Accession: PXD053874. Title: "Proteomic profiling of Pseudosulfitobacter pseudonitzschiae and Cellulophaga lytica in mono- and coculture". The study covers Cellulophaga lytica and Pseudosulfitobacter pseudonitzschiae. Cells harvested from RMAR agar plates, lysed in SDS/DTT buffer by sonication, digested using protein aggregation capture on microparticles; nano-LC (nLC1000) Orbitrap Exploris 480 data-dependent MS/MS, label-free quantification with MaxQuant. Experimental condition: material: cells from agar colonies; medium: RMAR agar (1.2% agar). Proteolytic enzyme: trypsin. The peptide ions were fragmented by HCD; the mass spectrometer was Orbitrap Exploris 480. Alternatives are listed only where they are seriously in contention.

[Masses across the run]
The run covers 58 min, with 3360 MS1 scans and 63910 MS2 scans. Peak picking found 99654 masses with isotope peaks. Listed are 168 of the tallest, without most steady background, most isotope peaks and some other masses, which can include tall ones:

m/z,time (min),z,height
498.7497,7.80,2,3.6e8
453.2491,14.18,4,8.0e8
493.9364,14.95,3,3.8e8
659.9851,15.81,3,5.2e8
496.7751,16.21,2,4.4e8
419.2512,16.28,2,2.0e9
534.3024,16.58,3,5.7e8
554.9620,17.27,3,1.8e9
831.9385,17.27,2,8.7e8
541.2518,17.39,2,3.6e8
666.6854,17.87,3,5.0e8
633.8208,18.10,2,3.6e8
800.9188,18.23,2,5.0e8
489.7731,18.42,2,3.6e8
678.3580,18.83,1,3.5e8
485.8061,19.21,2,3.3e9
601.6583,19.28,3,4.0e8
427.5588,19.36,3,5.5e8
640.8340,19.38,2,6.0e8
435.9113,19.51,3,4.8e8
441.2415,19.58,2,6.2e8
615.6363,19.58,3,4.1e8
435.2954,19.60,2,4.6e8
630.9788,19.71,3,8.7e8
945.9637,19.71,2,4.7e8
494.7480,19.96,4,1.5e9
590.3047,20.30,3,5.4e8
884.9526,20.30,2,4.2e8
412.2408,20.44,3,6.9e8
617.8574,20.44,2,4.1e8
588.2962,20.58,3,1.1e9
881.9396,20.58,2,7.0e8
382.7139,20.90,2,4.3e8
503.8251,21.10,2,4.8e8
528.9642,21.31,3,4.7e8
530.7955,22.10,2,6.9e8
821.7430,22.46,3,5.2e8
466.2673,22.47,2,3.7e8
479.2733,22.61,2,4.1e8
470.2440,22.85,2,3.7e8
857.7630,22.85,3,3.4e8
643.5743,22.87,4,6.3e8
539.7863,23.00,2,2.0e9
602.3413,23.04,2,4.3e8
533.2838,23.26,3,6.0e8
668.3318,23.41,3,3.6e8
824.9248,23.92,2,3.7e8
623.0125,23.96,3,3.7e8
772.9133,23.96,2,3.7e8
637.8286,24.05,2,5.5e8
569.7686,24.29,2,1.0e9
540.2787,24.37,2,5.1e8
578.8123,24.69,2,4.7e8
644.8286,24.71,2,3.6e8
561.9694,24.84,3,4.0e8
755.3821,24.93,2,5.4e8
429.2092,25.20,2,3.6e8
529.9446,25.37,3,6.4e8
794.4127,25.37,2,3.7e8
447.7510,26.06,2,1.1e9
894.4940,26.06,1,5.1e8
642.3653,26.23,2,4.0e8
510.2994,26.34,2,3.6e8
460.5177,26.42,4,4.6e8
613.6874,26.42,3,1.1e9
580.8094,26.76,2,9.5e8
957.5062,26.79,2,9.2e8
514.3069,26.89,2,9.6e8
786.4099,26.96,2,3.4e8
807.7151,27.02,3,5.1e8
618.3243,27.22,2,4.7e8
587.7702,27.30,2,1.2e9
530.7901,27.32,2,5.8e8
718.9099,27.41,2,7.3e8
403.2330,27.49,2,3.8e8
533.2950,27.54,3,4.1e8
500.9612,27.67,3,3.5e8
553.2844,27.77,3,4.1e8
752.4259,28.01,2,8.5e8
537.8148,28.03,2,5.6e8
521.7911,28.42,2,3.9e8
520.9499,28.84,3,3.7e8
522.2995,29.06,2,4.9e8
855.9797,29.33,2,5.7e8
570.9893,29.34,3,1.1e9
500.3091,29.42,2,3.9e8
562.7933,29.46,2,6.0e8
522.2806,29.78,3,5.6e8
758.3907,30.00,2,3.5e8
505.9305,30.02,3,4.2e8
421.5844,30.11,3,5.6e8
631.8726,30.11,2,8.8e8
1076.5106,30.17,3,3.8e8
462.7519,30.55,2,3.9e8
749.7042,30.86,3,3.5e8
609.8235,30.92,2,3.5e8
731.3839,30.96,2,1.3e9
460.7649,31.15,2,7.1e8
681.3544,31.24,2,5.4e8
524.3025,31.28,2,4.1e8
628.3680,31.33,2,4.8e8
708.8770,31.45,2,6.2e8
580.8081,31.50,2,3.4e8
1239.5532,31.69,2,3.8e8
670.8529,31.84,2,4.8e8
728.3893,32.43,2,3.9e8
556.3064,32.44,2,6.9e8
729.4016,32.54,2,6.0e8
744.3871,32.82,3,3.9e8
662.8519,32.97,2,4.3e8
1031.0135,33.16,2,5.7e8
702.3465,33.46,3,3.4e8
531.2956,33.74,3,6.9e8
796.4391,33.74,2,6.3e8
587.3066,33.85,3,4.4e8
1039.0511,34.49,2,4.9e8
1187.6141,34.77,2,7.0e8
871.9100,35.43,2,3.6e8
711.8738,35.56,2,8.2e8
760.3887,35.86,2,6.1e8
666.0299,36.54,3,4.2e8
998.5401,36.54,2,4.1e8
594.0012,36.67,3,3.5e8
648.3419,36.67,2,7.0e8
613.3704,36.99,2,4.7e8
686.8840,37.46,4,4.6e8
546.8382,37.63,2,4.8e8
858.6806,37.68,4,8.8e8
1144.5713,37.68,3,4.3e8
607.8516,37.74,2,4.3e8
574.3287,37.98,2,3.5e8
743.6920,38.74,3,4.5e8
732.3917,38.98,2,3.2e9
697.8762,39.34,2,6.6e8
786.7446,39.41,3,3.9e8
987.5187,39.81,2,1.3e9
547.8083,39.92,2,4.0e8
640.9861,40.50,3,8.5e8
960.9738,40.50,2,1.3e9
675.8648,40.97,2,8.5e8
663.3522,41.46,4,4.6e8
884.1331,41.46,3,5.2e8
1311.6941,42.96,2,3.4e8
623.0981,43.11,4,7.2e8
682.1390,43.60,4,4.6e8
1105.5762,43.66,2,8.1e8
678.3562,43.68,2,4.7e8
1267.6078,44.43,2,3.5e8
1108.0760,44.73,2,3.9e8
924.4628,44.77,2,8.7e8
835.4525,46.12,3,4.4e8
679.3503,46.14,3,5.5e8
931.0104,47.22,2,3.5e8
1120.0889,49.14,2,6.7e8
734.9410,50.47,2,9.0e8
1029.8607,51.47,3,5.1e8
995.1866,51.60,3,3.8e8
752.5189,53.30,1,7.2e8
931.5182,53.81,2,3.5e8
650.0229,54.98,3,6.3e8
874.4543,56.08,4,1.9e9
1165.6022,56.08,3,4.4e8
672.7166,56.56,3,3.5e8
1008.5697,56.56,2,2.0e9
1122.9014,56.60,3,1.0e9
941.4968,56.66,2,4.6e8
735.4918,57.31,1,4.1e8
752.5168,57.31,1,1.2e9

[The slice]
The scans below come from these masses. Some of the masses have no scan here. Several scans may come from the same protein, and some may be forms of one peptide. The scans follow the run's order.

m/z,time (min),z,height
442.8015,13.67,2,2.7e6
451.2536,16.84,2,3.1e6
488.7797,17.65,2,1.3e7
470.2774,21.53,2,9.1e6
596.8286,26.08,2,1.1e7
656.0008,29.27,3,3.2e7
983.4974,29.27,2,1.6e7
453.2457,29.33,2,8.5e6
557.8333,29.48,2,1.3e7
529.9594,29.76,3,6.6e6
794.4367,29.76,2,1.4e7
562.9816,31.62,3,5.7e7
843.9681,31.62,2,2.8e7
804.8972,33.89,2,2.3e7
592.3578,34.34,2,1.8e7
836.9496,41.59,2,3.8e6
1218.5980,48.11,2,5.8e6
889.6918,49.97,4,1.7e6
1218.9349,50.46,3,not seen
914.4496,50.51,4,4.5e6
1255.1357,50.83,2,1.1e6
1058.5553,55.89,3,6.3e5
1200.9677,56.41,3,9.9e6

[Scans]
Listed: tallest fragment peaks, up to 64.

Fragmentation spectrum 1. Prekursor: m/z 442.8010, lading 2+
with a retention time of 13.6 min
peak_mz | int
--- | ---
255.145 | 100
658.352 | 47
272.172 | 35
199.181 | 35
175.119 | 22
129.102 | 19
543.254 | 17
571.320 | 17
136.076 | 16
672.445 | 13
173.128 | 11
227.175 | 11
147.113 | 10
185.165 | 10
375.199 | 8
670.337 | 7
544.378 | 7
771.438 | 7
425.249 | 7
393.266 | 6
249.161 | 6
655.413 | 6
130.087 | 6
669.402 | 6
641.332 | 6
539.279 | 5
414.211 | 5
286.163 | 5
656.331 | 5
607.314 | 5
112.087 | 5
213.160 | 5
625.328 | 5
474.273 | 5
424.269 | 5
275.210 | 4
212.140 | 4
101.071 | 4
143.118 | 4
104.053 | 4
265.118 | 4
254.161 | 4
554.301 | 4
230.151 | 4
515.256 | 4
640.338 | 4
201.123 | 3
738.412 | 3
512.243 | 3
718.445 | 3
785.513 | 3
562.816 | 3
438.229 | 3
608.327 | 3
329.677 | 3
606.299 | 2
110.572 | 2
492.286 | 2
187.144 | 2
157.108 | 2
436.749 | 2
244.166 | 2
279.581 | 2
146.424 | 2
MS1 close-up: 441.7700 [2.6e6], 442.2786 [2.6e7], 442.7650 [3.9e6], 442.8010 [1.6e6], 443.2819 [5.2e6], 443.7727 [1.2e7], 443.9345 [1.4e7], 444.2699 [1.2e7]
Fragment matches: {"147.113": "y1", "275.210": "y2", "544.378": "y5", "672.445": "y6", "785.513": "y7", "393.266": "y7²⁺", "213.160": "b2", "129.102": "y1-H2O", "130.087": "y1-NH3", "655.413": "y6-NH3", "185.165": "a2", "101.071": "Q immonium"}
Top candidate: VLQGLVKK [likely]

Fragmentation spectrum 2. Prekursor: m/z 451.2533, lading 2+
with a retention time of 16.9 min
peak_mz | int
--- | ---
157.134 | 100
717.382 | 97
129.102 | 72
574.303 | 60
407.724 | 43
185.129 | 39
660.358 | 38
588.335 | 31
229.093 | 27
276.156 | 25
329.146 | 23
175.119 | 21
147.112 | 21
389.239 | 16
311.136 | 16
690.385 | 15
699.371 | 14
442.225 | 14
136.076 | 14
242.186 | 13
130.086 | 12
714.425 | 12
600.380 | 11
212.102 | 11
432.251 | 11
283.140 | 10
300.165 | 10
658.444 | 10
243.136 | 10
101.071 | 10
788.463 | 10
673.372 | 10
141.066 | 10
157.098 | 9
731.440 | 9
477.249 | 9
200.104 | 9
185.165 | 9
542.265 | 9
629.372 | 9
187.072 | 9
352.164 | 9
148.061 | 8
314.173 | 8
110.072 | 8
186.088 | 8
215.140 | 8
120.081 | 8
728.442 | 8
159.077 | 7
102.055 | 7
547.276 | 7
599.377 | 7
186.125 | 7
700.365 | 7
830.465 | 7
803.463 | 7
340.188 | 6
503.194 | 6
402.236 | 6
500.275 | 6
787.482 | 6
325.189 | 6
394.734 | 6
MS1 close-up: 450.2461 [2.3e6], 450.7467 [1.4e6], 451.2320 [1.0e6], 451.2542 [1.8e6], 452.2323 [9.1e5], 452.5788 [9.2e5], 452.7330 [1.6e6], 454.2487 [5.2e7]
Fragment matches: {"148.061": "y1", "276.156": "y2", "389.239": "y3", "588.335": "y5", "717.382": "y6", "830.465": "y7", "185.129": "b2", "314.173": "b3", "500.275": "y4-NH3", "699.371": "y6-H2O", "157.134": "a2", "311.136": "int EAQ-H2O", "329.146": "int EAQ", "101.071": "Q immonium", "102.055": "E immonium"}
Top candidate: ALEAQLKE [confident]

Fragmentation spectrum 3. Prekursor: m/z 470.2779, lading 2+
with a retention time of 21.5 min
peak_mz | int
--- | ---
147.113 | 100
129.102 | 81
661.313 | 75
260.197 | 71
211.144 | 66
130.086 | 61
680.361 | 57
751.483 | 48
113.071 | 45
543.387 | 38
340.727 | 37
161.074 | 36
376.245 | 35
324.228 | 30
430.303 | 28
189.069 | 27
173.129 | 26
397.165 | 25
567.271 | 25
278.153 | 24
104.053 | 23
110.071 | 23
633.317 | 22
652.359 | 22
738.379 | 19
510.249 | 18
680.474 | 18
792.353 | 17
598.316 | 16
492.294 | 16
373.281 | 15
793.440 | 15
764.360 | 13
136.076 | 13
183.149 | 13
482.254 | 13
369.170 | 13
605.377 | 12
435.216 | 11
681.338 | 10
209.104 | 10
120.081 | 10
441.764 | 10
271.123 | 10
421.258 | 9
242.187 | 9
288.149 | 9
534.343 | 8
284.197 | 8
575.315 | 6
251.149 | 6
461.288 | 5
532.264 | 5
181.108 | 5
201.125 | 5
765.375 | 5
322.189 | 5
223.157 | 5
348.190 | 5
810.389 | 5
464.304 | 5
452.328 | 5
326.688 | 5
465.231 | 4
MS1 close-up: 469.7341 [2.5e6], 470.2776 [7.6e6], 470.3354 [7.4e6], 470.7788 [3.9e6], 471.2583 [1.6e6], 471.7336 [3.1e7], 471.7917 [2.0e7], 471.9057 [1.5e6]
Fragment matches: {"147.113": "y1", "260.197": "y2", "373.281": "y3", "430.303": "y4", "543.387": "y5", "340.727": "y6²⁺", "751.483": "y7", "376.245": "y7²⁺", "441.764": "y8²⁺", "189.069": "b2", "397.165": "b4", "510.249": "b5", "567.271": "b6", "680.361": "b7", "793.440": "b8", "129.102": "y1-H2O", "130.086": "y1-NH3", "242.187": "y2-H2O", "161.074": "a2", "369.170": "a4", "482.254": "a5", "652.359": "a7", "181.108": "int AH-CO", "209.104": "int AH", "223.157": "int HI-CO", "251.149": "int HI", "284.197": "int IGL", "322.189": "int AHI", "421.258": "int HIGL", "104.053": "M immonium", "110.071": "H immonium"}
Top candidate: GMAHIGLIK [confident]

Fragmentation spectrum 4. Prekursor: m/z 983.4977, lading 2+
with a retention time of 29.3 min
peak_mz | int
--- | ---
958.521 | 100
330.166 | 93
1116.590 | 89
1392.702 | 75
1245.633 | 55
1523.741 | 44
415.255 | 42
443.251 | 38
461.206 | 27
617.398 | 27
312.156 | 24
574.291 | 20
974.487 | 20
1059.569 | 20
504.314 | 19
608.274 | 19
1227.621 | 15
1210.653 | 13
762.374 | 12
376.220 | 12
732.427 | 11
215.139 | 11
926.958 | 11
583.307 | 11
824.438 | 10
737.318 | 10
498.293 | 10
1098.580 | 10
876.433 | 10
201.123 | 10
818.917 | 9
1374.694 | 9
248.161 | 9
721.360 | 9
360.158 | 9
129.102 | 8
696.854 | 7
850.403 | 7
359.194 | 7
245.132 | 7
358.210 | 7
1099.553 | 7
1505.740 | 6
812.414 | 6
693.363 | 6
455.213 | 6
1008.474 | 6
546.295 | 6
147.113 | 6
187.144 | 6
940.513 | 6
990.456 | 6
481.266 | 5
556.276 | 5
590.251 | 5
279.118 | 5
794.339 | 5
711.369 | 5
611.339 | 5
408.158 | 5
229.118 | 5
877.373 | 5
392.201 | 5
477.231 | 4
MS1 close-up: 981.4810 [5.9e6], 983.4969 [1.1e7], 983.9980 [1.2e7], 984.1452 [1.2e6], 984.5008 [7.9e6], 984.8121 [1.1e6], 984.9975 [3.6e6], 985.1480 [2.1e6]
Fragment matches: {"147.113": "y1", "248.161": "y2", "376.220": "y3", "504.314": "y4", "617.398": "y5", "732.427": "y6", "958.521": "y8", "1059.569": "y9", "1116.590": "y10", "1245.633": "y11", "1392.702": "y12", "696.854": "y12²⁺", "1523.741": "y13", "762.374": "y13²⁺", "818.917": "y14²⁺", "876.433": "y15²⁺", "926.958": "y16²⁺", "215.139": "b2", "330.166": "b3", "443.251": "b4", "574.291": "b5", "721.360": "b6", "850.403": "b7", "1008.474": "b9", "129.102": "y1-H2O", "358.210": "y3-H2O", "359.194": "y3-NH3", "940.513": "y8-H2O", "1098.580": "y10-H2O", "1227.621": "y11-H2O", "1374.694": "y12-H2O", "1505.740": "y13-H2O", "312.156": "b3-H2O", "556.276": "b5-H2O", "990.456": "b9-H2O", "187.144": "a2", "415.255": "a4", "546.295": "a5", "693.363": "a6", "974.487": "precursor-H2O²⁺", "201.123": "int DI-CO", "229.118": "int DI", "245.132": "int IM", "279.118": "int MF", "360.158": "int DIM", "392.201": "int IMF", "408.158": "int MFE", "455.213": "int PEDL", "461.206": "int TDIM", "583.307": "int PEDLK", "711.369": "int PEDLKQ"}
Top candidate: ITDIMFEGTPEDLKQTK [confident]

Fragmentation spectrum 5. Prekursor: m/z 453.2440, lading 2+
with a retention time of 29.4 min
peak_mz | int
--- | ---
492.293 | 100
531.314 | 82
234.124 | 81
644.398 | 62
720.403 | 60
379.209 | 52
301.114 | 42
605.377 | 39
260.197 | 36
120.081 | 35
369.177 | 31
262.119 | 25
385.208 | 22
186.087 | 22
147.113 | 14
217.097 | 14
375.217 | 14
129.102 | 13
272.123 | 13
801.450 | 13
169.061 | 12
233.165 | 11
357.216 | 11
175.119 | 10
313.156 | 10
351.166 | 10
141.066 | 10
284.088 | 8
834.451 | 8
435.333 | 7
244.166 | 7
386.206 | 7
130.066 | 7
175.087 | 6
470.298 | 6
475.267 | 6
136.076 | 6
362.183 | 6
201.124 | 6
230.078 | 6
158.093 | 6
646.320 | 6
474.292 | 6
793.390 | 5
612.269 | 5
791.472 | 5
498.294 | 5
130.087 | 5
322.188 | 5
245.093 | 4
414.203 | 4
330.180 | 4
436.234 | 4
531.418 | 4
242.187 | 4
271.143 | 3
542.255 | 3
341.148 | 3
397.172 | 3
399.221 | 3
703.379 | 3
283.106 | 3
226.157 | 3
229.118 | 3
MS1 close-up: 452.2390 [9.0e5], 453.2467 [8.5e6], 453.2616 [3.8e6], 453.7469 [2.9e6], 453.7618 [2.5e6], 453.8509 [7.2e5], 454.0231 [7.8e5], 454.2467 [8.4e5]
Fragment matches: {"175.119": "y1", "322.188": "y2", "379.209": "y3", "492.293": "y4", "605.377": "y5", "720.403": "y6", "834.451": "y7", "186.087": "b2", "301.114": "b3", "362.183": "y3-NH3", "475.267": "y4-NH3", "703.379": "y6-NH3", "169.061": "b2-NH3", "283.106": "b3-H2O", "284.088": "b3-NH3", "397.172": "b4-NH3", "158.093": "a2", "201.124": "int DI-CO", "229.118": "int DI", "230.078": "int ND", "399.221": "int DILG", "120.081": "F immonium"}
Top candidate: ANDILGFR [probable]

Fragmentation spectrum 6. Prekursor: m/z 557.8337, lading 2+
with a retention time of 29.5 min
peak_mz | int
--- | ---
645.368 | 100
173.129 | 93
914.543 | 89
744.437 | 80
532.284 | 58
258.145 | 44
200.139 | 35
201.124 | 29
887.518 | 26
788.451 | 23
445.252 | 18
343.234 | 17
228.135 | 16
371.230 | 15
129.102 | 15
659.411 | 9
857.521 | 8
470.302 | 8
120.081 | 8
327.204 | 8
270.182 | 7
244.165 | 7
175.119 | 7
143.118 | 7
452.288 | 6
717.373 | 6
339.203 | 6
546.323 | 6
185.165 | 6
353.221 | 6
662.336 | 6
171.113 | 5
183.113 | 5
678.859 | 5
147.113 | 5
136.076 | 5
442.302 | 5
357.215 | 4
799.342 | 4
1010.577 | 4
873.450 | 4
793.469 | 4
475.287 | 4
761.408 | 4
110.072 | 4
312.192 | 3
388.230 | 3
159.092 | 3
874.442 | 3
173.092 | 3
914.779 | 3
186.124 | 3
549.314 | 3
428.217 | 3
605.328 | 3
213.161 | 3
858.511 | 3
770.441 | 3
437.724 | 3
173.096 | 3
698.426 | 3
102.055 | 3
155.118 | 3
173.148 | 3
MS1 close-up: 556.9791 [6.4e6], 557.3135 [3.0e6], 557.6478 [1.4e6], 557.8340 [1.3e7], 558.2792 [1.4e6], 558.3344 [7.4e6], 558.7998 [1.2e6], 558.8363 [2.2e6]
Fragment matches: {"175.119": "y1", "388.230": "y4", "445.252": "y5", "532.284": "y6", "645.368": "y7", "744.437": "y8", "857.521": "y9", "914.543": "y10", "201.124": "b2", "258.145": "b3", "371.230": "b4", "470.302": "b5", "183.113": "b2-H2O", "353.221": "b4-H2O", "452.288": "b5-H2O", "173.129": "a2", "343.234": "a4", "442.302": "a5", "549.314": "precursor-NH3²⁺", "143.118": "int IG-CO", "171.113": "int IG", "185.165": "int LV-CO", "213.161": "int LV", "270.182": "int GLV", "357.215": "int VLSG"}
Top candidate: SIGLVLSGGGVR [confident]

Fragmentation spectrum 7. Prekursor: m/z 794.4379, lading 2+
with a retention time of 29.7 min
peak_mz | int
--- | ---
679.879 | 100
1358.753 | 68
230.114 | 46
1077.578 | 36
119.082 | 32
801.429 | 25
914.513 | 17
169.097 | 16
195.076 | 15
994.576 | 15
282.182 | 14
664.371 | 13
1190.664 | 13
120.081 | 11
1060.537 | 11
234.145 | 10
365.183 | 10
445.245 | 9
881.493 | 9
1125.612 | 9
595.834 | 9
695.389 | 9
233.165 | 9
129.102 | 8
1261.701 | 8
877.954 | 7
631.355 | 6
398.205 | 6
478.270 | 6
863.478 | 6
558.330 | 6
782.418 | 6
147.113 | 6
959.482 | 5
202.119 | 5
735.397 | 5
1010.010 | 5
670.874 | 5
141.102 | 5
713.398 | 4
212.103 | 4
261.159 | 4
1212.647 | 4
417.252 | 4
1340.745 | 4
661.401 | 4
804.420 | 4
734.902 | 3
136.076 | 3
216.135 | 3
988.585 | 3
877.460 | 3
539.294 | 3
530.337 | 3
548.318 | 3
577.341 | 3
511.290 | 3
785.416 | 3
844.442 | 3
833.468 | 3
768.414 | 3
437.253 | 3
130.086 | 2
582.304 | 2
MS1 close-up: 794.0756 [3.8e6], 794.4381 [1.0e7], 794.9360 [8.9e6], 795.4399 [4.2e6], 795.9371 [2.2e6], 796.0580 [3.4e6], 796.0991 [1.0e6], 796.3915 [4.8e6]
Fragment matches: {"147.113": "y1", "234.145": "y2", "365.183": "y3", "478.270": "y4", "577.341": "y5", "664.371": "y6", "801.429": "y7", "914.513": "y8", "1077.578": "y9", "539.294": "y9²⁺", "1190.664": "y10", "595.834": "y10²⁺", "1261.701": "y11", "631.355": "y11²⁺", "1358.753": "y12", "679.879": "y12²⁺", "230.114": "b2", "398.205": "b4", "511.290": "b5", "129.102": "y1-H2O", "130.086": "y1-NH3", "216.135": "y2-H2O", "1340.745": "y12-H2O", "670.874": "y12-H2O²⁺", "734.902": "y13-H2O²⁺", "735.397": "y13-NH3²⁺", "212.103": "b2-H2O", "202.119": "a2", "141.102": "int PA-CO", "169.097": "int PA", "282.182": "int PAI", "437.253": "int LHSV", "445.245": "int PAIY", "558.330": "int PAIYL", "695.389": "int PAIYLH", "136.076": "Y immonium"}
Top candidate: TQPAIYLHSVIMSK [confident]

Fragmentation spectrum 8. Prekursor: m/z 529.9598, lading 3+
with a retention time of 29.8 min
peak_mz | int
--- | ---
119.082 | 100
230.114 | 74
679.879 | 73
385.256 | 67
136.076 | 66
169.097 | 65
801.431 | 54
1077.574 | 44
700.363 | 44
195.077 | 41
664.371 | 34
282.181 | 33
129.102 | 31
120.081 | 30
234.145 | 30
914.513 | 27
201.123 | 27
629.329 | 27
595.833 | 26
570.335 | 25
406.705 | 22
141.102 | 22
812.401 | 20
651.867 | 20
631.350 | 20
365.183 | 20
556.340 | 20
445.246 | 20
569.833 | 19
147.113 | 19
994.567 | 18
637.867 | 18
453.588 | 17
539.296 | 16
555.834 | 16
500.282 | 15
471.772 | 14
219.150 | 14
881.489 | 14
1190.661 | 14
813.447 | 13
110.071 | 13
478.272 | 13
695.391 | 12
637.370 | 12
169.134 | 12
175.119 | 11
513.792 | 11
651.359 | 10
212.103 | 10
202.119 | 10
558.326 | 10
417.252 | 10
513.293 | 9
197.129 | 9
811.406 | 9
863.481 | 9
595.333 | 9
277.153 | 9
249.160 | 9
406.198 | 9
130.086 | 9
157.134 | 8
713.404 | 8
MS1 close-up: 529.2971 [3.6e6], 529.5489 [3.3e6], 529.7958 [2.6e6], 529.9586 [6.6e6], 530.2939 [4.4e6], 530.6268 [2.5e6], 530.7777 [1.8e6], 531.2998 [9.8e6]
The same neutral mass as scan 7, in a different charge state and at about the same time. The peaks in common include that scan's y7, y8, y9, y9²⁺, y10, y10²⁺, y11²⁺ and y12²⁺.
Fragment matches: {"147.113": "y1", "234.145": "y2", "365.183": "y3", "478.272": "y4", "664.371": "y6", "801.431": "y7", "914.513": "y8", "1077.574": "y9", "539.296": "y9²⁺", "1190.661": "y10", "595.833": "y10²⁺", "631.350": "y11²⁺", "679.879": "y12²⁺", "453.588": "y12³⁺", "230.114": "b2", "129.102": "y1-H2O", "130.086": "y1-NH3", "212.103": "b2-H2O", "202.119": "a2", "282.181": "int PAI", "445.246": "int PAIY", "558.326": "int PAIYL", "695.391": "int PAIYLH", "110.071": "H immonium", "136.076": "Y immonium"}
Top candidate: TQPAIYLHSVIMSK [confident]

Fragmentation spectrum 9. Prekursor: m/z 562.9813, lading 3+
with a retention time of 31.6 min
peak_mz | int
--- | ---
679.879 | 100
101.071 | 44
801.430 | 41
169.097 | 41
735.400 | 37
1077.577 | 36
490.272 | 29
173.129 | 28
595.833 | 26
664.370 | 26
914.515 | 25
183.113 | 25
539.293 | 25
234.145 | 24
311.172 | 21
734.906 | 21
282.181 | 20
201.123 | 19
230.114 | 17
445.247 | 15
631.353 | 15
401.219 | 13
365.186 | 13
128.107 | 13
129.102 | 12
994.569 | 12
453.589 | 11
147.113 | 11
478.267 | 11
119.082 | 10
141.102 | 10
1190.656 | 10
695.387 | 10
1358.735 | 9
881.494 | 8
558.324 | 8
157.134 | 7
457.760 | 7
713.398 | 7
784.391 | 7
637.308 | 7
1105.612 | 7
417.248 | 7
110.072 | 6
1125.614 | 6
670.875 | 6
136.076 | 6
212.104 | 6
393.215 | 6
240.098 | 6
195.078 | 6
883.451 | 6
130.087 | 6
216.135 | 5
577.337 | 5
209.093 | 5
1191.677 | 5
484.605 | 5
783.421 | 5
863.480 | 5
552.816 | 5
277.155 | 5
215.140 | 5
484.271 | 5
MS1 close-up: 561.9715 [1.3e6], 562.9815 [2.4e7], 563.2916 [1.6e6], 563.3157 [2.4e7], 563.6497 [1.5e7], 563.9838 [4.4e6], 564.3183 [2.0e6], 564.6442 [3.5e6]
Compared with scan 7, this peptide measures about 99.06 Da heavier. The peaks in common include scan 7's y7, y8, y9, y9²⁺, y10, y10²⁺, y11²⁺ and y12²⁺.
Fragment matches: {"147.113": "y1", "234.145": "y2", "365.186": "y3", "478.267": "y4", "577.337": "y5", "664.370": "y6", "801.430": "y7", "401.219": "y7²⁺", "914.515": "y8", "457.760": "y8²⁺", "1077.577": "y9", "539.293": "y9²⁺", "1190.656": "y10", "595.833": "y10²⁺", "631.353": "y11²⁺", "679.879": "y12²⁺", "453.589": "y12³⁺", "201.123": "b2", "129.102": "y1-H2O", "130.087": "y1-NH3", "216.135": "y2-H2O", "783.421": "y7-H2O", "670.875": "y12-H2O²⁺", "734.906": "y13-H2O²⁺", "735.400": "y13-NH3²⁺", "183.113": "b2-H2O", "311.172": "b3-H2O", "173.129": "a2", "141.102": "int PA-CO", "169.097": "int PA", "212.104": "int TQ-H2O", "230.114": "int TQ", "277.155": "int IY", "282.181": "int PAI", "445.247": "int PAIY", "695.387": "int PAIYLH", "101.071": "Q immonium", "110.072": "H immonium", "136.076": "Y immonium"}
Top candidate: VTQPAIYLHSVIMSK [confident]

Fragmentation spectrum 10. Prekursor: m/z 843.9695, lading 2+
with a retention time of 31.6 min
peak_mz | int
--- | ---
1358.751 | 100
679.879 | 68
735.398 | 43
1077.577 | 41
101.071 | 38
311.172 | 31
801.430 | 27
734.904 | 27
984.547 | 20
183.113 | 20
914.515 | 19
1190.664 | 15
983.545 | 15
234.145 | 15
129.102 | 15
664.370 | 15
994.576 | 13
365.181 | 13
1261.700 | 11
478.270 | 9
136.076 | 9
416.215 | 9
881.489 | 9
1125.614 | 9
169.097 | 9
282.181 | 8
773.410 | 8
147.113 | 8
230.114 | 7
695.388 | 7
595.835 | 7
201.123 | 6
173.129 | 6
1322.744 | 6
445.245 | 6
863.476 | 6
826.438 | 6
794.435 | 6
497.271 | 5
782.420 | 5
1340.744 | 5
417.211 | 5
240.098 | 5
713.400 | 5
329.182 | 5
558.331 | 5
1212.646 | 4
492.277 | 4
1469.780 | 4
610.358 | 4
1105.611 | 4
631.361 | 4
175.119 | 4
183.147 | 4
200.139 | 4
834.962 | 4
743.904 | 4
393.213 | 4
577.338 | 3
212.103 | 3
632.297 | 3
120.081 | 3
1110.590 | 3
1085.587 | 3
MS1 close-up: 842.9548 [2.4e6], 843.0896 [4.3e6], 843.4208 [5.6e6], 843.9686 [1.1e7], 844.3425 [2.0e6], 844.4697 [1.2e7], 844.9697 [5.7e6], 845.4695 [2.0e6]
The same neutral mass as scan 9, at another charge and at about the same time. Shared peaks include that scan's y5, y6, y7, y8, y9, y10, y10²⁺ and y12²⁺.
Fragment matches: {"147.113": "y1", "234.145": "y2", "365.181": "y3", "478.270": "y4", "577.338": "y5", "664.370": "y6", "801.430": "y7", "914.515": "y8", "1077.577": "y9", "1190.664": "y10", "595.835": "y10²⁺", "1261.700": "y11", "1358.751": "y12", "679.879": "y12²⁺", "743.904": "y13²⁺", "794.435": "y14²⁺", "201.123": "b2", "329.182": "b3", "497.271": "b5", "610.358": "b6", "1110.590": "b10", "1322.744": "b12", "129.102": "y1-H2O", "1340.744": "y12-H2O", "1469.780": "y13-NH3", "734.904": "y13-H2O²⁺", "735.398": "y13-NH3²⁺", "183.113": "b2-H2O", "311.172": "b3-H2O", "173.129": "a2", "834.962": "precursor-H2O²⁺", "169.097": "int PA", "212.103": "int TQ-H2O", "230.114": "int TQ", "282.181": "int PAI", "445.245": "int PAIY", "558.331": "int PAIYL", "695.388": "int PAIYLH", "101.071": "Q immonium", "136.076": "Y immonium"}
Top candidate: VTQPAIYLHSVIMSK [confident]

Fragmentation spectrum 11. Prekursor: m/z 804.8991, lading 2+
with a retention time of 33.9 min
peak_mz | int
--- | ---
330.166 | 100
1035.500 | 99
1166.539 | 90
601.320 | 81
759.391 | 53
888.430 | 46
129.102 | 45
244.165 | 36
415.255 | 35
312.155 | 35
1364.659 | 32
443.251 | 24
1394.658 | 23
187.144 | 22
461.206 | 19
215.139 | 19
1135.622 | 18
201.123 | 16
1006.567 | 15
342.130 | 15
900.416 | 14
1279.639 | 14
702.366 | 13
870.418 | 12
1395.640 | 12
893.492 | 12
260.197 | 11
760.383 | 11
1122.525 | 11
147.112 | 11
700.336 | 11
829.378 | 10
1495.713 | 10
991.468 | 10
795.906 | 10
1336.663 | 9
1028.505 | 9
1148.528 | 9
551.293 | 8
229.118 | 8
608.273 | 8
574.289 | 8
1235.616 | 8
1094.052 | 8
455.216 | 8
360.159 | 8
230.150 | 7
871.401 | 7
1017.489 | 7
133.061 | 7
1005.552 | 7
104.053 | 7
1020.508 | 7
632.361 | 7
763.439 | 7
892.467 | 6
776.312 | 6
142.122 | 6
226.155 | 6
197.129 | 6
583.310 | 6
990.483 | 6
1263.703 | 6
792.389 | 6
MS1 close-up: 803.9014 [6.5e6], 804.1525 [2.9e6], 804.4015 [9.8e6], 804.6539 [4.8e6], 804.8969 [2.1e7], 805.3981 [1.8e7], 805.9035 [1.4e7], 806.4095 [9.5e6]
Compared with scan 4, this peptide measures about 357.20 Da lighter. Shared peaks include scan 4's b2, b3, b4, b5 and y1. Moved by the same mass: that scan's y5 to 260.197 (y2 here), y8 to 601.320 (y5 here), y9 to 702.366 (y6 here), y10 to 759.391 (y7 here), y11 to 888.430 (y8 here).
Fragment matches: {"147.112": "y1", "260.197": "y2", "601.320": "y5", "702.366": "y6", "759.391": "y7", "888.430": "y8", "1035.500": "y9", "1166.539": "y10", "1279.639": "y11", "1394.658": "y12", "1495.713": "y13", "215.139": "b2", "330.166": "b3", "443.251": "b4", "574.289": "b5", "129.102": "y1-H2O", "583.310": "y5-H2O", "870.418": "y8-H2O", "871.401": "y8-NH3", "1017.489": "y9-H2O", "1148.528": "y10-H2O", "197.129": "b2-H2O", "312.155": "b3-H2O", "187.144": "a2", "415.255": "a4", "201.123": "int DI-CO", "229.118": "int DI", "342.130": "int PED", "360.159": "int DIM", "455.216": "int PEDL", "461.206": "int TDIM", "104.053": "M immonium"}
Top candidate: ITDIMFEGTPEDLK [confident]

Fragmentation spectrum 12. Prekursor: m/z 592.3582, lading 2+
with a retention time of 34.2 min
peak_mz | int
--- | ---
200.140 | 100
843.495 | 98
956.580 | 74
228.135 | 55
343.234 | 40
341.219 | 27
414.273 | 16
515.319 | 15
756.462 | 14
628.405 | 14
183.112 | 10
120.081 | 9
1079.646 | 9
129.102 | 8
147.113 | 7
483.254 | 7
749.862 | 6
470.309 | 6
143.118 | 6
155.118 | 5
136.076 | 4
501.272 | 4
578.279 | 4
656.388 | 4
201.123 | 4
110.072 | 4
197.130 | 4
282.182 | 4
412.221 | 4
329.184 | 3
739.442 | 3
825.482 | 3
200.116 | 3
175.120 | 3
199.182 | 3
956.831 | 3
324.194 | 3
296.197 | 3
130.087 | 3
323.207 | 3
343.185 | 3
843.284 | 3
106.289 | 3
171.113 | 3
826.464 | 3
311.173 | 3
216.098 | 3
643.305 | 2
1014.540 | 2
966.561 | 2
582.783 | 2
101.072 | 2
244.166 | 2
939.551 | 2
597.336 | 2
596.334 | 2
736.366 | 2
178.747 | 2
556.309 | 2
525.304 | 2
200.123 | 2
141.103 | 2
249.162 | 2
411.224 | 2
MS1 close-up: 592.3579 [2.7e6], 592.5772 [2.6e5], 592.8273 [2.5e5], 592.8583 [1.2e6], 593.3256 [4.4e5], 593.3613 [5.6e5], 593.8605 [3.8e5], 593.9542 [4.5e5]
Fragment matches: {"147.113": "y1", "343.234": "y3", "414.273": "y4", "515.319": "y5", "628.405": "y6", "756.462": "y7", "843.495": "y8", "956.580": "y9", "228.135": "b2", "341.219": "b3", "556.309": "b5", "129.102": "y1-H2O", "130.087": "y1-NH3", "739.442": "y7-NH3", "825.482": "y8-H2O", "826.464": "y8-NH3", "939.551": "y9-NH3", "323.207": "b3-H2O", "324.194": "b3-NH3", "411.224": "b4-NH3", "200.140": "a2", "183.112": "int IS-H2O", "197.130": "int PV", "201.123": "int IS", "216.098": "int SQ", "311.173": "int ISQ-H2O", "329.184": "int ISQ", "101.072": "Q immonium"}
Top candidate: NLISQLTAPVK [confident]

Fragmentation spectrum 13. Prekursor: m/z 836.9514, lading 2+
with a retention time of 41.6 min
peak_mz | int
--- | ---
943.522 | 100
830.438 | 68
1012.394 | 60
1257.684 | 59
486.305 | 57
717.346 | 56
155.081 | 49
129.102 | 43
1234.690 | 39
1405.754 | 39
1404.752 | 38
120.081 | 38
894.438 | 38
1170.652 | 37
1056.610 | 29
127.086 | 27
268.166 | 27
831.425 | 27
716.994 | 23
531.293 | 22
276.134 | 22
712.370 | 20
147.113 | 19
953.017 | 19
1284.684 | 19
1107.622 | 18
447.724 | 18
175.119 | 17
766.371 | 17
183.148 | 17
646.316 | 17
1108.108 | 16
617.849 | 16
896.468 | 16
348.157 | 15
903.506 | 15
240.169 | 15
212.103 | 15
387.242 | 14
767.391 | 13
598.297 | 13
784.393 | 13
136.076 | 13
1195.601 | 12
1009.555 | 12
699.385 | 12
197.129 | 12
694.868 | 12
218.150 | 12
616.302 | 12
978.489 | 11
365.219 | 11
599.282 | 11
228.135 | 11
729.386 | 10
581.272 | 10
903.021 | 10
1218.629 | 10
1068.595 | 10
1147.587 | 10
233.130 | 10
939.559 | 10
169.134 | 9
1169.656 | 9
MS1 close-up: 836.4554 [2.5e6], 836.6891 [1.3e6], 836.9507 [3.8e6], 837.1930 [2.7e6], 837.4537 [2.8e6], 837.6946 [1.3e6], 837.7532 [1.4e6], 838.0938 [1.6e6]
Fragment matches: {"147.113": "y1", "218.150": "y2", "365.219": "y3", "939.559": "y8", "1169.656": "y10", "1284.684": "y11", "699.385": "y12²⁺", "276.134": "b3", "1195.601": "b11", "129.102": "y1-H2O", "120.081": "F immonium", "136.076": "Y immonium"}
Top candidate: AGFLDTEKYVALFAK [probable]

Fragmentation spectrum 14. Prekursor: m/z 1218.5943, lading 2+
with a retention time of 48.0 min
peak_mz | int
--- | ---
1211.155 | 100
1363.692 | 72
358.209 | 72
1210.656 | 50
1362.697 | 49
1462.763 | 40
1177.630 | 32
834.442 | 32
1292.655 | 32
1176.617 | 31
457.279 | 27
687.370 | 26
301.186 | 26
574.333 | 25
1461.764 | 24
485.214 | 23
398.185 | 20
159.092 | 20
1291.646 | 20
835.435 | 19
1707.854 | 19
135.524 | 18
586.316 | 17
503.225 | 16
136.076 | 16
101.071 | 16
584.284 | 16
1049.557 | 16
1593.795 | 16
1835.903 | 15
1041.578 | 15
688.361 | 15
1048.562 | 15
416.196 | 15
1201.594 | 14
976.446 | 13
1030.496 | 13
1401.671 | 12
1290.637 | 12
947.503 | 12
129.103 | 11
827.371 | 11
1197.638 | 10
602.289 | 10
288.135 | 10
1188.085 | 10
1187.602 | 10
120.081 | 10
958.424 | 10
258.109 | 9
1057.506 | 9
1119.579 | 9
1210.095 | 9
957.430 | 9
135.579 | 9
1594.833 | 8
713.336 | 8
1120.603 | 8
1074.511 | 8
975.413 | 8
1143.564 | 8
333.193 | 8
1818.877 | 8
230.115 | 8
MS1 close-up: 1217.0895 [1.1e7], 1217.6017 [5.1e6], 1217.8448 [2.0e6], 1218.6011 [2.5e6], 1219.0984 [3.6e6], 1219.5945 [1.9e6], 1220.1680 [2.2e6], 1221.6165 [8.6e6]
Fragment matches: {"301.186": "y3", "358.209": "y4", "457.279": "y5", "586.316": "y6", "687.370": "y7", "834.442": "y8", "947.503": "y9", "1048.562": "y10", "1176.617": "y12", "1291.646": "y13", "1362.697": "y14", "1461.764": "y15", "288.135": "b2", "416.196": "b3", "503.225": "b4", "602.289": "b5", "1074.511": "b9", "129.103": "y1-H2O", "398.185": "b3-H2O", "485.214": "b4-H2O", "584.284": "b5-H2O", "713.336": "b6-NH3", "827.371": "b7-NH3", "957.430": "b8-H2O", "958.424": "b8-NH3", "1210.095": "precursor-NH3²⁺", "230.115": "int TQ", "101.071": "Q immonium", "120.081": "F immonium", "159.092": "W immonium", "1049.557": "y10+i", "1177.630": "y12+i", "1292.655": "y13+i", "1363.692": "y14+i", "1462.763": "y15+i"}
Top candidate: WTQSVQNMVADGATLFTEVGPGK [confident]

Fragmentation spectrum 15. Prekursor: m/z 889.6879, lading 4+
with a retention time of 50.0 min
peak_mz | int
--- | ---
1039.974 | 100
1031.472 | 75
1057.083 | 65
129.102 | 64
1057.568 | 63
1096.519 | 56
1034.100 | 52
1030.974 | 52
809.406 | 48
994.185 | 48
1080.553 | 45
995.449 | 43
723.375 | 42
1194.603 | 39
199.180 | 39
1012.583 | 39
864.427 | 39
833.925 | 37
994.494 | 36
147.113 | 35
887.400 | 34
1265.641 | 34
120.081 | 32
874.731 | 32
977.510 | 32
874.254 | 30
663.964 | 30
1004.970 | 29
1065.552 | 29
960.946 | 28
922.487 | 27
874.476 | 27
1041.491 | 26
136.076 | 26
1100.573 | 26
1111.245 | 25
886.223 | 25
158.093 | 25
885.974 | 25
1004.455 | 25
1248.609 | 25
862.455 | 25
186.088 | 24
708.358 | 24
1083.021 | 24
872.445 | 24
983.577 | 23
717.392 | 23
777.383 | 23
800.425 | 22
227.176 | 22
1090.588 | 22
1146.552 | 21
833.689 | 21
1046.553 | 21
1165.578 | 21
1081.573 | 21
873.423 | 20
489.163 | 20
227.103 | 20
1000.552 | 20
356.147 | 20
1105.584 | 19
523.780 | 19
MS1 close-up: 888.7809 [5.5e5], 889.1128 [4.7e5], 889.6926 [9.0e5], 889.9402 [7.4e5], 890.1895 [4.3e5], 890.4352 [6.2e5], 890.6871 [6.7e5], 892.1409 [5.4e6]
Fragment matches: {"147.113": "y1", "708.358": "y6", "809.406": "y7", "922.487": "y8", "1080.553": "y10", "1194.603": "y11", "1265.641": "y12", "887.400": "b17²⁺", "960.946": "b18²⁺", "1004.455": "b19²⁺", "1039.974": "b20²⁺", "1096.519": "b21²⁺", "129.102": "y1-H2O", "1248.609": "y12-NH3", "995.449": "b19-H2O²⁺", "1030.974": "b20-H2O²⁺", "120.081": "F immonium", "1031.472": "b20-H2O²⁺+i"}
Top candidate: MGDTFKPDMVAGHSLGEFSALVANGTLTFEDGLK [probable]

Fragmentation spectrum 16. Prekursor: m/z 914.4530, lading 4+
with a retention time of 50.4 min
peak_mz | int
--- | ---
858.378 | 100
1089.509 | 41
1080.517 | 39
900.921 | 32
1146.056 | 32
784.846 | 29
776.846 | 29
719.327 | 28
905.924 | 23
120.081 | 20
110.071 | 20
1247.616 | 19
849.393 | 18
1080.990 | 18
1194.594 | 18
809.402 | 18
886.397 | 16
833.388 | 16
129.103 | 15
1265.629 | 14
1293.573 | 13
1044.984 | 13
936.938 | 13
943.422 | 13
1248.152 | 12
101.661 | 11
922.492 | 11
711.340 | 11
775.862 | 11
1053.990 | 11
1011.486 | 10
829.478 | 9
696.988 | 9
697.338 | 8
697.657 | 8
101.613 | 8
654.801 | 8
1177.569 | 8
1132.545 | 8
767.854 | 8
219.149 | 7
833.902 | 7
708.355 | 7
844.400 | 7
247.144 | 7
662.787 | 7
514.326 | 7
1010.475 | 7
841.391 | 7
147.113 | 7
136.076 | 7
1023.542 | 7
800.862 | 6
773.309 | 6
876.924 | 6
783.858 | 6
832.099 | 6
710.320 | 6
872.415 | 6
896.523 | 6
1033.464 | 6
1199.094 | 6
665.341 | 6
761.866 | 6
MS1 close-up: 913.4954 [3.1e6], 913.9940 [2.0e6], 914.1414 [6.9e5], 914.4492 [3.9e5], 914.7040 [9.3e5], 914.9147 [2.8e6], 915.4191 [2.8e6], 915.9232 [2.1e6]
Against scan 15, this peptide measures about 99.06 Da heavier. Shared peaks include scan 15's y1, y6, y7, y8, y11 and y12. Shifted by that mass, divided by the ion's charge: that scan's b17²⁺ to 936.938 (b18²⁺ here), b18²⁺ to 1010.475 (b19²⁺ here), b19²⁺ to 1053.990 (b20²⁺ here), b20²⁺ to 1089.509 (b21²⁺ here), b21²⁺ to 1146.056 (b22²⁺ here).
Fragment matches: {"147.113": "y1", "708.355": "y6", "809.402": "y7", "922.492": "y8", "1023.542": "y9", "1194.594": "y11", "1265.629": "y12", "872.415": "b17²⁺", "936.938": "b18²⁺", "1010.475": "b19²⁺", "1053.990": "b20²⁺", "1089.509": "b21²⁺", "1146.056": "b22²⁺", "1132.545": "b33³⁺", "129.103": "y1-H2O", "1177.569": "y11-NH3", "1247.616": "y12-H2O", "1044.984": "b20-H2O²⁺", "1080.517": "b21-H2O²⁺", "1080.990": "b21-NH3²⁺", "110.071": "H immonium", "120.081": "F immonium"}
Top candidate: VMGDTFKPDMVAGHSLGEFSALVANGTLTFEDGLK [probable]

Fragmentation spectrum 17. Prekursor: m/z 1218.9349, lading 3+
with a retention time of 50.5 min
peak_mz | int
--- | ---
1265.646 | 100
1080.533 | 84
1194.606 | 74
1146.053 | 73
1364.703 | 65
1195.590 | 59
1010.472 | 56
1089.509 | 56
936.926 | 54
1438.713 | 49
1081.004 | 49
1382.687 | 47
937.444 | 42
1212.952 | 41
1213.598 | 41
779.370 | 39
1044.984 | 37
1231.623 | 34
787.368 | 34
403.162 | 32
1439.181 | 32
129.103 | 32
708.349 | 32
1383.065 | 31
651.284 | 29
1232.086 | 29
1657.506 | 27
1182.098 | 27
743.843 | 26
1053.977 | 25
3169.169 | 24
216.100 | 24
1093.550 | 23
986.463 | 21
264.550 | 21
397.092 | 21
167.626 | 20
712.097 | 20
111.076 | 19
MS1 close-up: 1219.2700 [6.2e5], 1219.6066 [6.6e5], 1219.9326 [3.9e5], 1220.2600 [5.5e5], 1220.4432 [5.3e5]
The same neutral mass as scan 16, in a different charge state and at about the same time. The peaks in common include that scan's b18²⁺, b19²⁺, b20²⁺, b21²⁺, b22²⁺, y6, y11 and y12.
Fragment matches: {"708.349": "y6", "1194.606": "y11", "1265.646": "y12", "1364.703": "y13", "1182.098": "y23²⁺", "1438.713": "y28²⁺", "403.162": "b4", "651.284": "b6", "779.370": "b7", "743.843": "b14²⁺", "787.368": "b15²⁺", "936.926": "b18²⁺", "1010.472": "b19²⁺", "1053.977": "b20²⁺", "1089.509": "b21²⁺", "1146.053": "b22²⁺", "1195.590": "b23²⁺", "129.103": "y1-H2O", "1044.984": "b20-H2O²⁺", "1081.004": "b21-NH3²⁺", "1212.952": "precursor-H2O³⁺"}
Top candidate: VMGDTFKPDMVAGHSLGEFSALVANGTLTFEDGLK [probable]

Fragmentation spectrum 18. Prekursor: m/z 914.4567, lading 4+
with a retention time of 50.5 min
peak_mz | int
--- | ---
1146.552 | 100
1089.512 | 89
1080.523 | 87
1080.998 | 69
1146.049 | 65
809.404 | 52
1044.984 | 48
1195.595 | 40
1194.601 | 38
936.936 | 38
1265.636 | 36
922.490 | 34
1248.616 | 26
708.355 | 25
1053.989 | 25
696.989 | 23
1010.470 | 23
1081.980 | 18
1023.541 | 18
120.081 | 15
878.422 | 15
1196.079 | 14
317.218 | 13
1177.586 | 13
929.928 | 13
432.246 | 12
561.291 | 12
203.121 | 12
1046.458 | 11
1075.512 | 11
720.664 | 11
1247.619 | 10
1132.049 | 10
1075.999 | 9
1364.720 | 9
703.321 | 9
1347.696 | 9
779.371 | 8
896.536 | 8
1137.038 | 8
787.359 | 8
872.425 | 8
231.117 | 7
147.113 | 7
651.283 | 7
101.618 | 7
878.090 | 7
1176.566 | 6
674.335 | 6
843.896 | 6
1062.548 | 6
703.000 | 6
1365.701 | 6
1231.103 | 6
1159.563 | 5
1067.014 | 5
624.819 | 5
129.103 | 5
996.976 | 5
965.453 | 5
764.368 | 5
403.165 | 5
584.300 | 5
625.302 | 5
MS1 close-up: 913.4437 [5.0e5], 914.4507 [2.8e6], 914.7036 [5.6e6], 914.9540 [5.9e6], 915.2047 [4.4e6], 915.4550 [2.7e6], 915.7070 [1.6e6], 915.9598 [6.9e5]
Same precursor as scan 16 and at about the same time. Shared peaks include that scan's b22²⁺, y1, y6, y7, y8, y9, y11 and y12.
Fragment matches: {"147.113": "y1", "317.218": "y3", "432.246": "y4", "561.291": "y5", "708.355": "y6", "809.404": "y7", "922.490": "y8", "1023.541": "y9", "1194.601": "y11", "1265.636": "y12", "1364.720": "y13", "231.117": "b2", "403.165": "b4", "651.283": "b6", "779.371": "b7", "787.359": "b15²⁺", "843.896": "b16²⁺", "872.425": "b17²⁺", "936.936": "b18²⁺", "1010.470": "b19²⁺", "1053.989": "b20²⁺", "703.000": "b20³⁺", "1089.512": "b21²⁺", "1146.049": "b22²⁺", "764.368": "b22³⁺", "1195.595": "b23²⁺", "1231.103": "b24²⁺", "878.090": "b26³⁺", "129.103": "y1-H2O", "1062.548": "y10-H2O", "1177.586": "y11-NH3", "1247.619": "y12-H2O", "1248.616": "y12-NH3", "624.819": "y12-NH3²⁺", "1347.696": "y13-NH3", "1044.984": "b20-H2O²⁺", "1080.998": "b21-NH3²⁺", "1137.038": "b22-H2O²⁺", "203.121": "a2", "120.081": "F immonium", "878.422": "b26³⁺+i", "1146.552": "b22²⁺+i"}
Top candidate: VMGDTFKPDMVAGHSLGEFSALVANGTLTFEDGLK [confident]

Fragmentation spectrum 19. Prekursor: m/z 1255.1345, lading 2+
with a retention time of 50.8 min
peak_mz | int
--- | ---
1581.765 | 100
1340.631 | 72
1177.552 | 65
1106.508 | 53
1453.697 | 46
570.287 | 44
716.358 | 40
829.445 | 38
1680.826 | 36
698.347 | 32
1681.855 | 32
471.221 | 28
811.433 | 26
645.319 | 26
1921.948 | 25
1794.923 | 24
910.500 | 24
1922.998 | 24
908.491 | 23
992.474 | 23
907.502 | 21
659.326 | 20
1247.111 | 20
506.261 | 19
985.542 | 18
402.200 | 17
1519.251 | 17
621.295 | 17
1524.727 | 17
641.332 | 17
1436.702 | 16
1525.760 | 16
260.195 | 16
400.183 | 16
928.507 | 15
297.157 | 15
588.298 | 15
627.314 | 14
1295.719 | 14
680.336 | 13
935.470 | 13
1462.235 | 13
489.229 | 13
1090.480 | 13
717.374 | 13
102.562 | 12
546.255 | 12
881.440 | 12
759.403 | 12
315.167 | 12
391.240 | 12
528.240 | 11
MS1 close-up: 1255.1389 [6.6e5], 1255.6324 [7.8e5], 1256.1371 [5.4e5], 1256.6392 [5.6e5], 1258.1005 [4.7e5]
Fragment matches: {"260.195": "y2", "391.240": "y3", "506.261": "y4", "621.295": "y5", "992.474": "y9", "1106.508": "y10", "1177.552": "y11", "1340.631": "y12", "1453.697": "y13", "1524.727": "y14", "1581.765": "y15", "1680.826": "y16", "1921.948": "y19", "315.167": "b4", "402.200": "b5", "489.229": "b6", "588.298": "b7", "645.319": "b8", "716.358": "b9", "829.445": "b10", "928.507": "b11", "985.542": "b12", "297.157": "b4-H2O", "471.221": "b6-H2O", "570.287": "b7-H2O", "627.314": "b8-H2O", "698.347": "b9-H2O", "811.433": "b10-H2O", "910.500": "b11-H2O"}
Top candidate: AVSGSSVGALVGALYANGNSIDDMLK [confident]

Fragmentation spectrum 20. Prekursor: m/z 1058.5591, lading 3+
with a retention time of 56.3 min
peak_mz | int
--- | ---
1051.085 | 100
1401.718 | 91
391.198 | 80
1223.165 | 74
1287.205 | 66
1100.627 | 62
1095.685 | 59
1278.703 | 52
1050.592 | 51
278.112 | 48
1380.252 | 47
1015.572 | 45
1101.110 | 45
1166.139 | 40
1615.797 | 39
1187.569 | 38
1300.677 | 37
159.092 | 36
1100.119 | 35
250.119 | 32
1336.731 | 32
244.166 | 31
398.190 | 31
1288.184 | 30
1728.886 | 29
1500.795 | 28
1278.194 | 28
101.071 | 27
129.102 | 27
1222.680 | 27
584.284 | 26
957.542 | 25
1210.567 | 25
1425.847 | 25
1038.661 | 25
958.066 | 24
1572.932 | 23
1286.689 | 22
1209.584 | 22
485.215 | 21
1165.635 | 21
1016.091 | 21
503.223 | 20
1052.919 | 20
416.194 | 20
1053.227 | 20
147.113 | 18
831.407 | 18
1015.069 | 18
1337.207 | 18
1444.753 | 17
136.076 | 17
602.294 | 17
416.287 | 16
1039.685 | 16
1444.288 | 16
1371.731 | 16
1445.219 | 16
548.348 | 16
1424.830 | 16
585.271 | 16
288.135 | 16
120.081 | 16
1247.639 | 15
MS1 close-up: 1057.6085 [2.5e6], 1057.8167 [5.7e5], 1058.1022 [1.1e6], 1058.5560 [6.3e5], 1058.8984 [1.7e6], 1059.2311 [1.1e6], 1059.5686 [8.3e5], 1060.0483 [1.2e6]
Against scan 14, the neutral mass is about 737.48 Da heavier. The peaks in common include that scan's b2, b3, b4 and b5. Moved by the same mass: that scan's y3 to 1038.661 (y10 here), y4 to 1095.685 (y11 here), y7 to 1424.830 (y14 here).
Fragment matches: {"147.113": "y1", "416.287": "y4", "1038.661": "y10", "1095.685": "y11", "548.348": "y11²⁺", "1424.830": "y14", "957.542": "y19²⁺", "1015.069": "y20²⁺", "1050.592": "y21²⁺", "1100.119": "y22²⁺", "1165.635": "y23²⁺", "1222.680": "y24²⁺", "1286.689": "y25²⁺", "288.135": "b2", "416.194": "b3", "503.223": "b4", "602.294": "b5", "1209.584": "b23²⁺", "129.102": "y1-H2O", "1278.194": "y25-NH3²⁺", "398.190": "b3-H2O", "485.215": "b4-H2O", "584.284": "b5-H2O", "585.271": "b5-NH3", "101.071": "Q immonium", "120.081": "F immonium", "159.092": "W immonium", "1051.085": "y21²⁺+i", "1100.627": "y22²⁺+i", "1166.139": "y23²⁺+i", "1278.703": "y25-NH3²⁺+i"}
Top candidate: WTQSVQNMVADGATLFTEVGPGKVLQGLVK [confident]

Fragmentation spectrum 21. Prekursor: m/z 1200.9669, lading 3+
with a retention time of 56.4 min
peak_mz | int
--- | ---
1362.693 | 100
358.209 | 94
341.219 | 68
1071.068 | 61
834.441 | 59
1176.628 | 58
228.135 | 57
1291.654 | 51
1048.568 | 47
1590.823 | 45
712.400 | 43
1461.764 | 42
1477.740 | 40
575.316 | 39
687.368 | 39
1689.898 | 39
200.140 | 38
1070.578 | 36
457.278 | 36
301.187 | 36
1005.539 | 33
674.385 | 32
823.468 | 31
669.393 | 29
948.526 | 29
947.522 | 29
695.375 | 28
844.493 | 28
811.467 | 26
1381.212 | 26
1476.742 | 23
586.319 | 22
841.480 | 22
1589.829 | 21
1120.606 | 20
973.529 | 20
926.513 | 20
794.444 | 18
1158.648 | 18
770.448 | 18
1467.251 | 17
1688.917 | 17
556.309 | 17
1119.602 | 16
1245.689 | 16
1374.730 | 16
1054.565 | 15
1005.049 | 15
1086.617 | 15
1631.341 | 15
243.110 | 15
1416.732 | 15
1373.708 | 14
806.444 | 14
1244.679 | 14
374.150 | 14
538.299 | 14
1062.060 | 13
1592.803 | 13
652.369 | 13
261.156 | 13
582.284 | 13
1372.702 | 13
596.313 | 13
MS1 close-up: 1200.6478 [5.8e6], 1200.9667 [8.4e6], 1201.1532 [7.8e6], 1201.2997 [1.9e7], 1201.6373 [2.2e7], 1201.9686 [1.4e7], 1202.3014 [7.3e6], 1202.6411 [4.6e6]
Relative to scan 14, this peptide measures about 1164.70 Da heavier. The peaks in common include that scan's y7, y8, y9, y10, y12, y13, y14 and y15.
Fragment matches: {"301.187": "y3", "358.209": "y4", "457.278": "y5", "586.319": "y6", "687.368": "y7", "834.441": "y8", "947.522": "y9", "1048.568": "y10", "1119.602": "y11", "1176.628": "y12", "1291.654": "y13", "1362.693": "y14", "1461.764": "y15", "1592.803": "y16", "228.135": "b2", "341.219": "b3", "556.309": "b5", "669.393": "b6", "770.448": "b7", "841.480": "b8", "1005.049": "b18²⁺", "538.299": "b5-H2O", "652.369": "b6-NH3", "823.468": "b8-H2O", "1062.060": "b19-NH3²⁺", "200.140": "a2", "243.110": "int QN", "374.150": "int QNM", "948.526": "y9+i", "1120.606": "y11+i"}
Top candidate: NLISQLTAPVKWTQSVQNMVADGATLFTEVGPGK [confident]

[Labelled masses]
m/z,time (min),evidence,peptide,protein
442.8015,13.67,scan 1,VLQGLVKK (uncertain),"Malonyl CoA-acyl carrier protein transacylase (F0RCN0), if the peptide is right"
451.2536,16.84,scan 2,ALEAQLKE,Patatin (F0RHT8)
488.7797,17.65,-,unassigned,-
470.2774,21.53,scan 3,GMAHIGLIK,Patatin (F0RHT8)
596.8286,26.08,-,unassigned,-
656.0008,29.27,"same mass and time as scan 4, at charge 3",ITDIMFEGTPEDLKQTK,Malonyl CoA-acyl carrier protein transacylase (F0RCN0)
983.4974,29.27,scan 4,ITDIMFEGTPEDLKQTK,Malonyl CoA-acyl carrier protein transacylase (F0RCN0)
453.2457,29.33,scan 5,ANDILGFR,Malonyl CoA-acyl carrier protein transacylase (F0RCN0)
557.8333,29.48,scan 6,SIGLVLSGGGVR,Patatin (F0RHT8)
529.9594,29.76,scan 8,TQPAIYLHSVIMSK,Malonyl CoA-acyl carrier protein transacylase (F0RCN0)
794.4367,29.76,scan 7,TQPAIYLHSVIMSK,Malonyl CoA-acyl carrier protein transacylase (F0RCN0)
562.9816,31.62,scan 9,VTQPAIYLHSVIMSK,Malonyl CoA-acyl carrier protein transacylase (F0RCN0)
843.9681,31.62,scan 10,VTQPAIYLHSVIMSK,Malonyl CoA-acyl carrier protein transacylase (F0RCN0)
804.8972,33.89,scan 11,ITDIMFEGTPEDLK,Malonyl CoA-acyl carrier protein transacylase (F0RCN0)
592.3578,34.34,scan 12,NLISQLTAPVK,Malonyl CoA-acyl carrier protein transacylase (F0RCN0)
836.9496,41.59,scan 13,AGFLDTEKYVALFAK,Patatin (F0RHT8)
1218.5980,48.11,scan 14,WTQSVQNMVADGATLFTEVGPGK,Malonyl CoA-acyl carrier protein transacylase (F0RCN0)
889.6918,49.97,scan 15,MGDTFKPDMVAGHSLGEFSALVANGTLTFEDGLK,Malonyl CoA-acyl carrier protein transacylase (F0RCN0)
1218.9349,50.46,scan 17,VMGDTFKPDMVAGHSLGEFSALVANGTLTFEDGLK,Malonyl CoA-acyl carrier protein transacylase (F0RCN0)
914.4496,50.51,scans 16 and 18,VMGDTFKPDMVAGHSLGEFSALVANGTLTFEDGLK,Malonyl CoA-acyl carrier protein transacylase (F0RCN0)
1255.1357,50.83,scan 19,AVSGSSVGALVGALYANGNSIDDMLK,Patatin (F0RHT8)
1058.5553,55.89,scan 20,WTQSVQNMVADGATLFTEVGPGKVLQGLVK,Malonyl CoA-acyl carrier protein transacylase (F0RCN0)
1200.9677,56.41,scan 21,NLISQLTAPVKWTQSVQNMVADGATLFTEVGPGK,Malonyl CoA-acyl carrier protein transacylase (F0RCN0)

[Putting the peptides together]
- Scans 2, 3, 6, 13 and 19: 5 peptides of Patatin (Celly_1375, F0RHT8). These scans cover residues 10-30, 41-66, 84-98 and 253-260 of its 260 residues.
- Scans 4, 5, 7, 8, 9, 10, 11, 12, 14, 15, 16, 17, 18, 20 and 21: 11 peptides of Malonyl CoA-acyl carrier protein transacylase (Celly_1904, F0RCN0). These scans cover residues 34-108 and 240-280 of its 294 residues. Scan 1 may belong here too.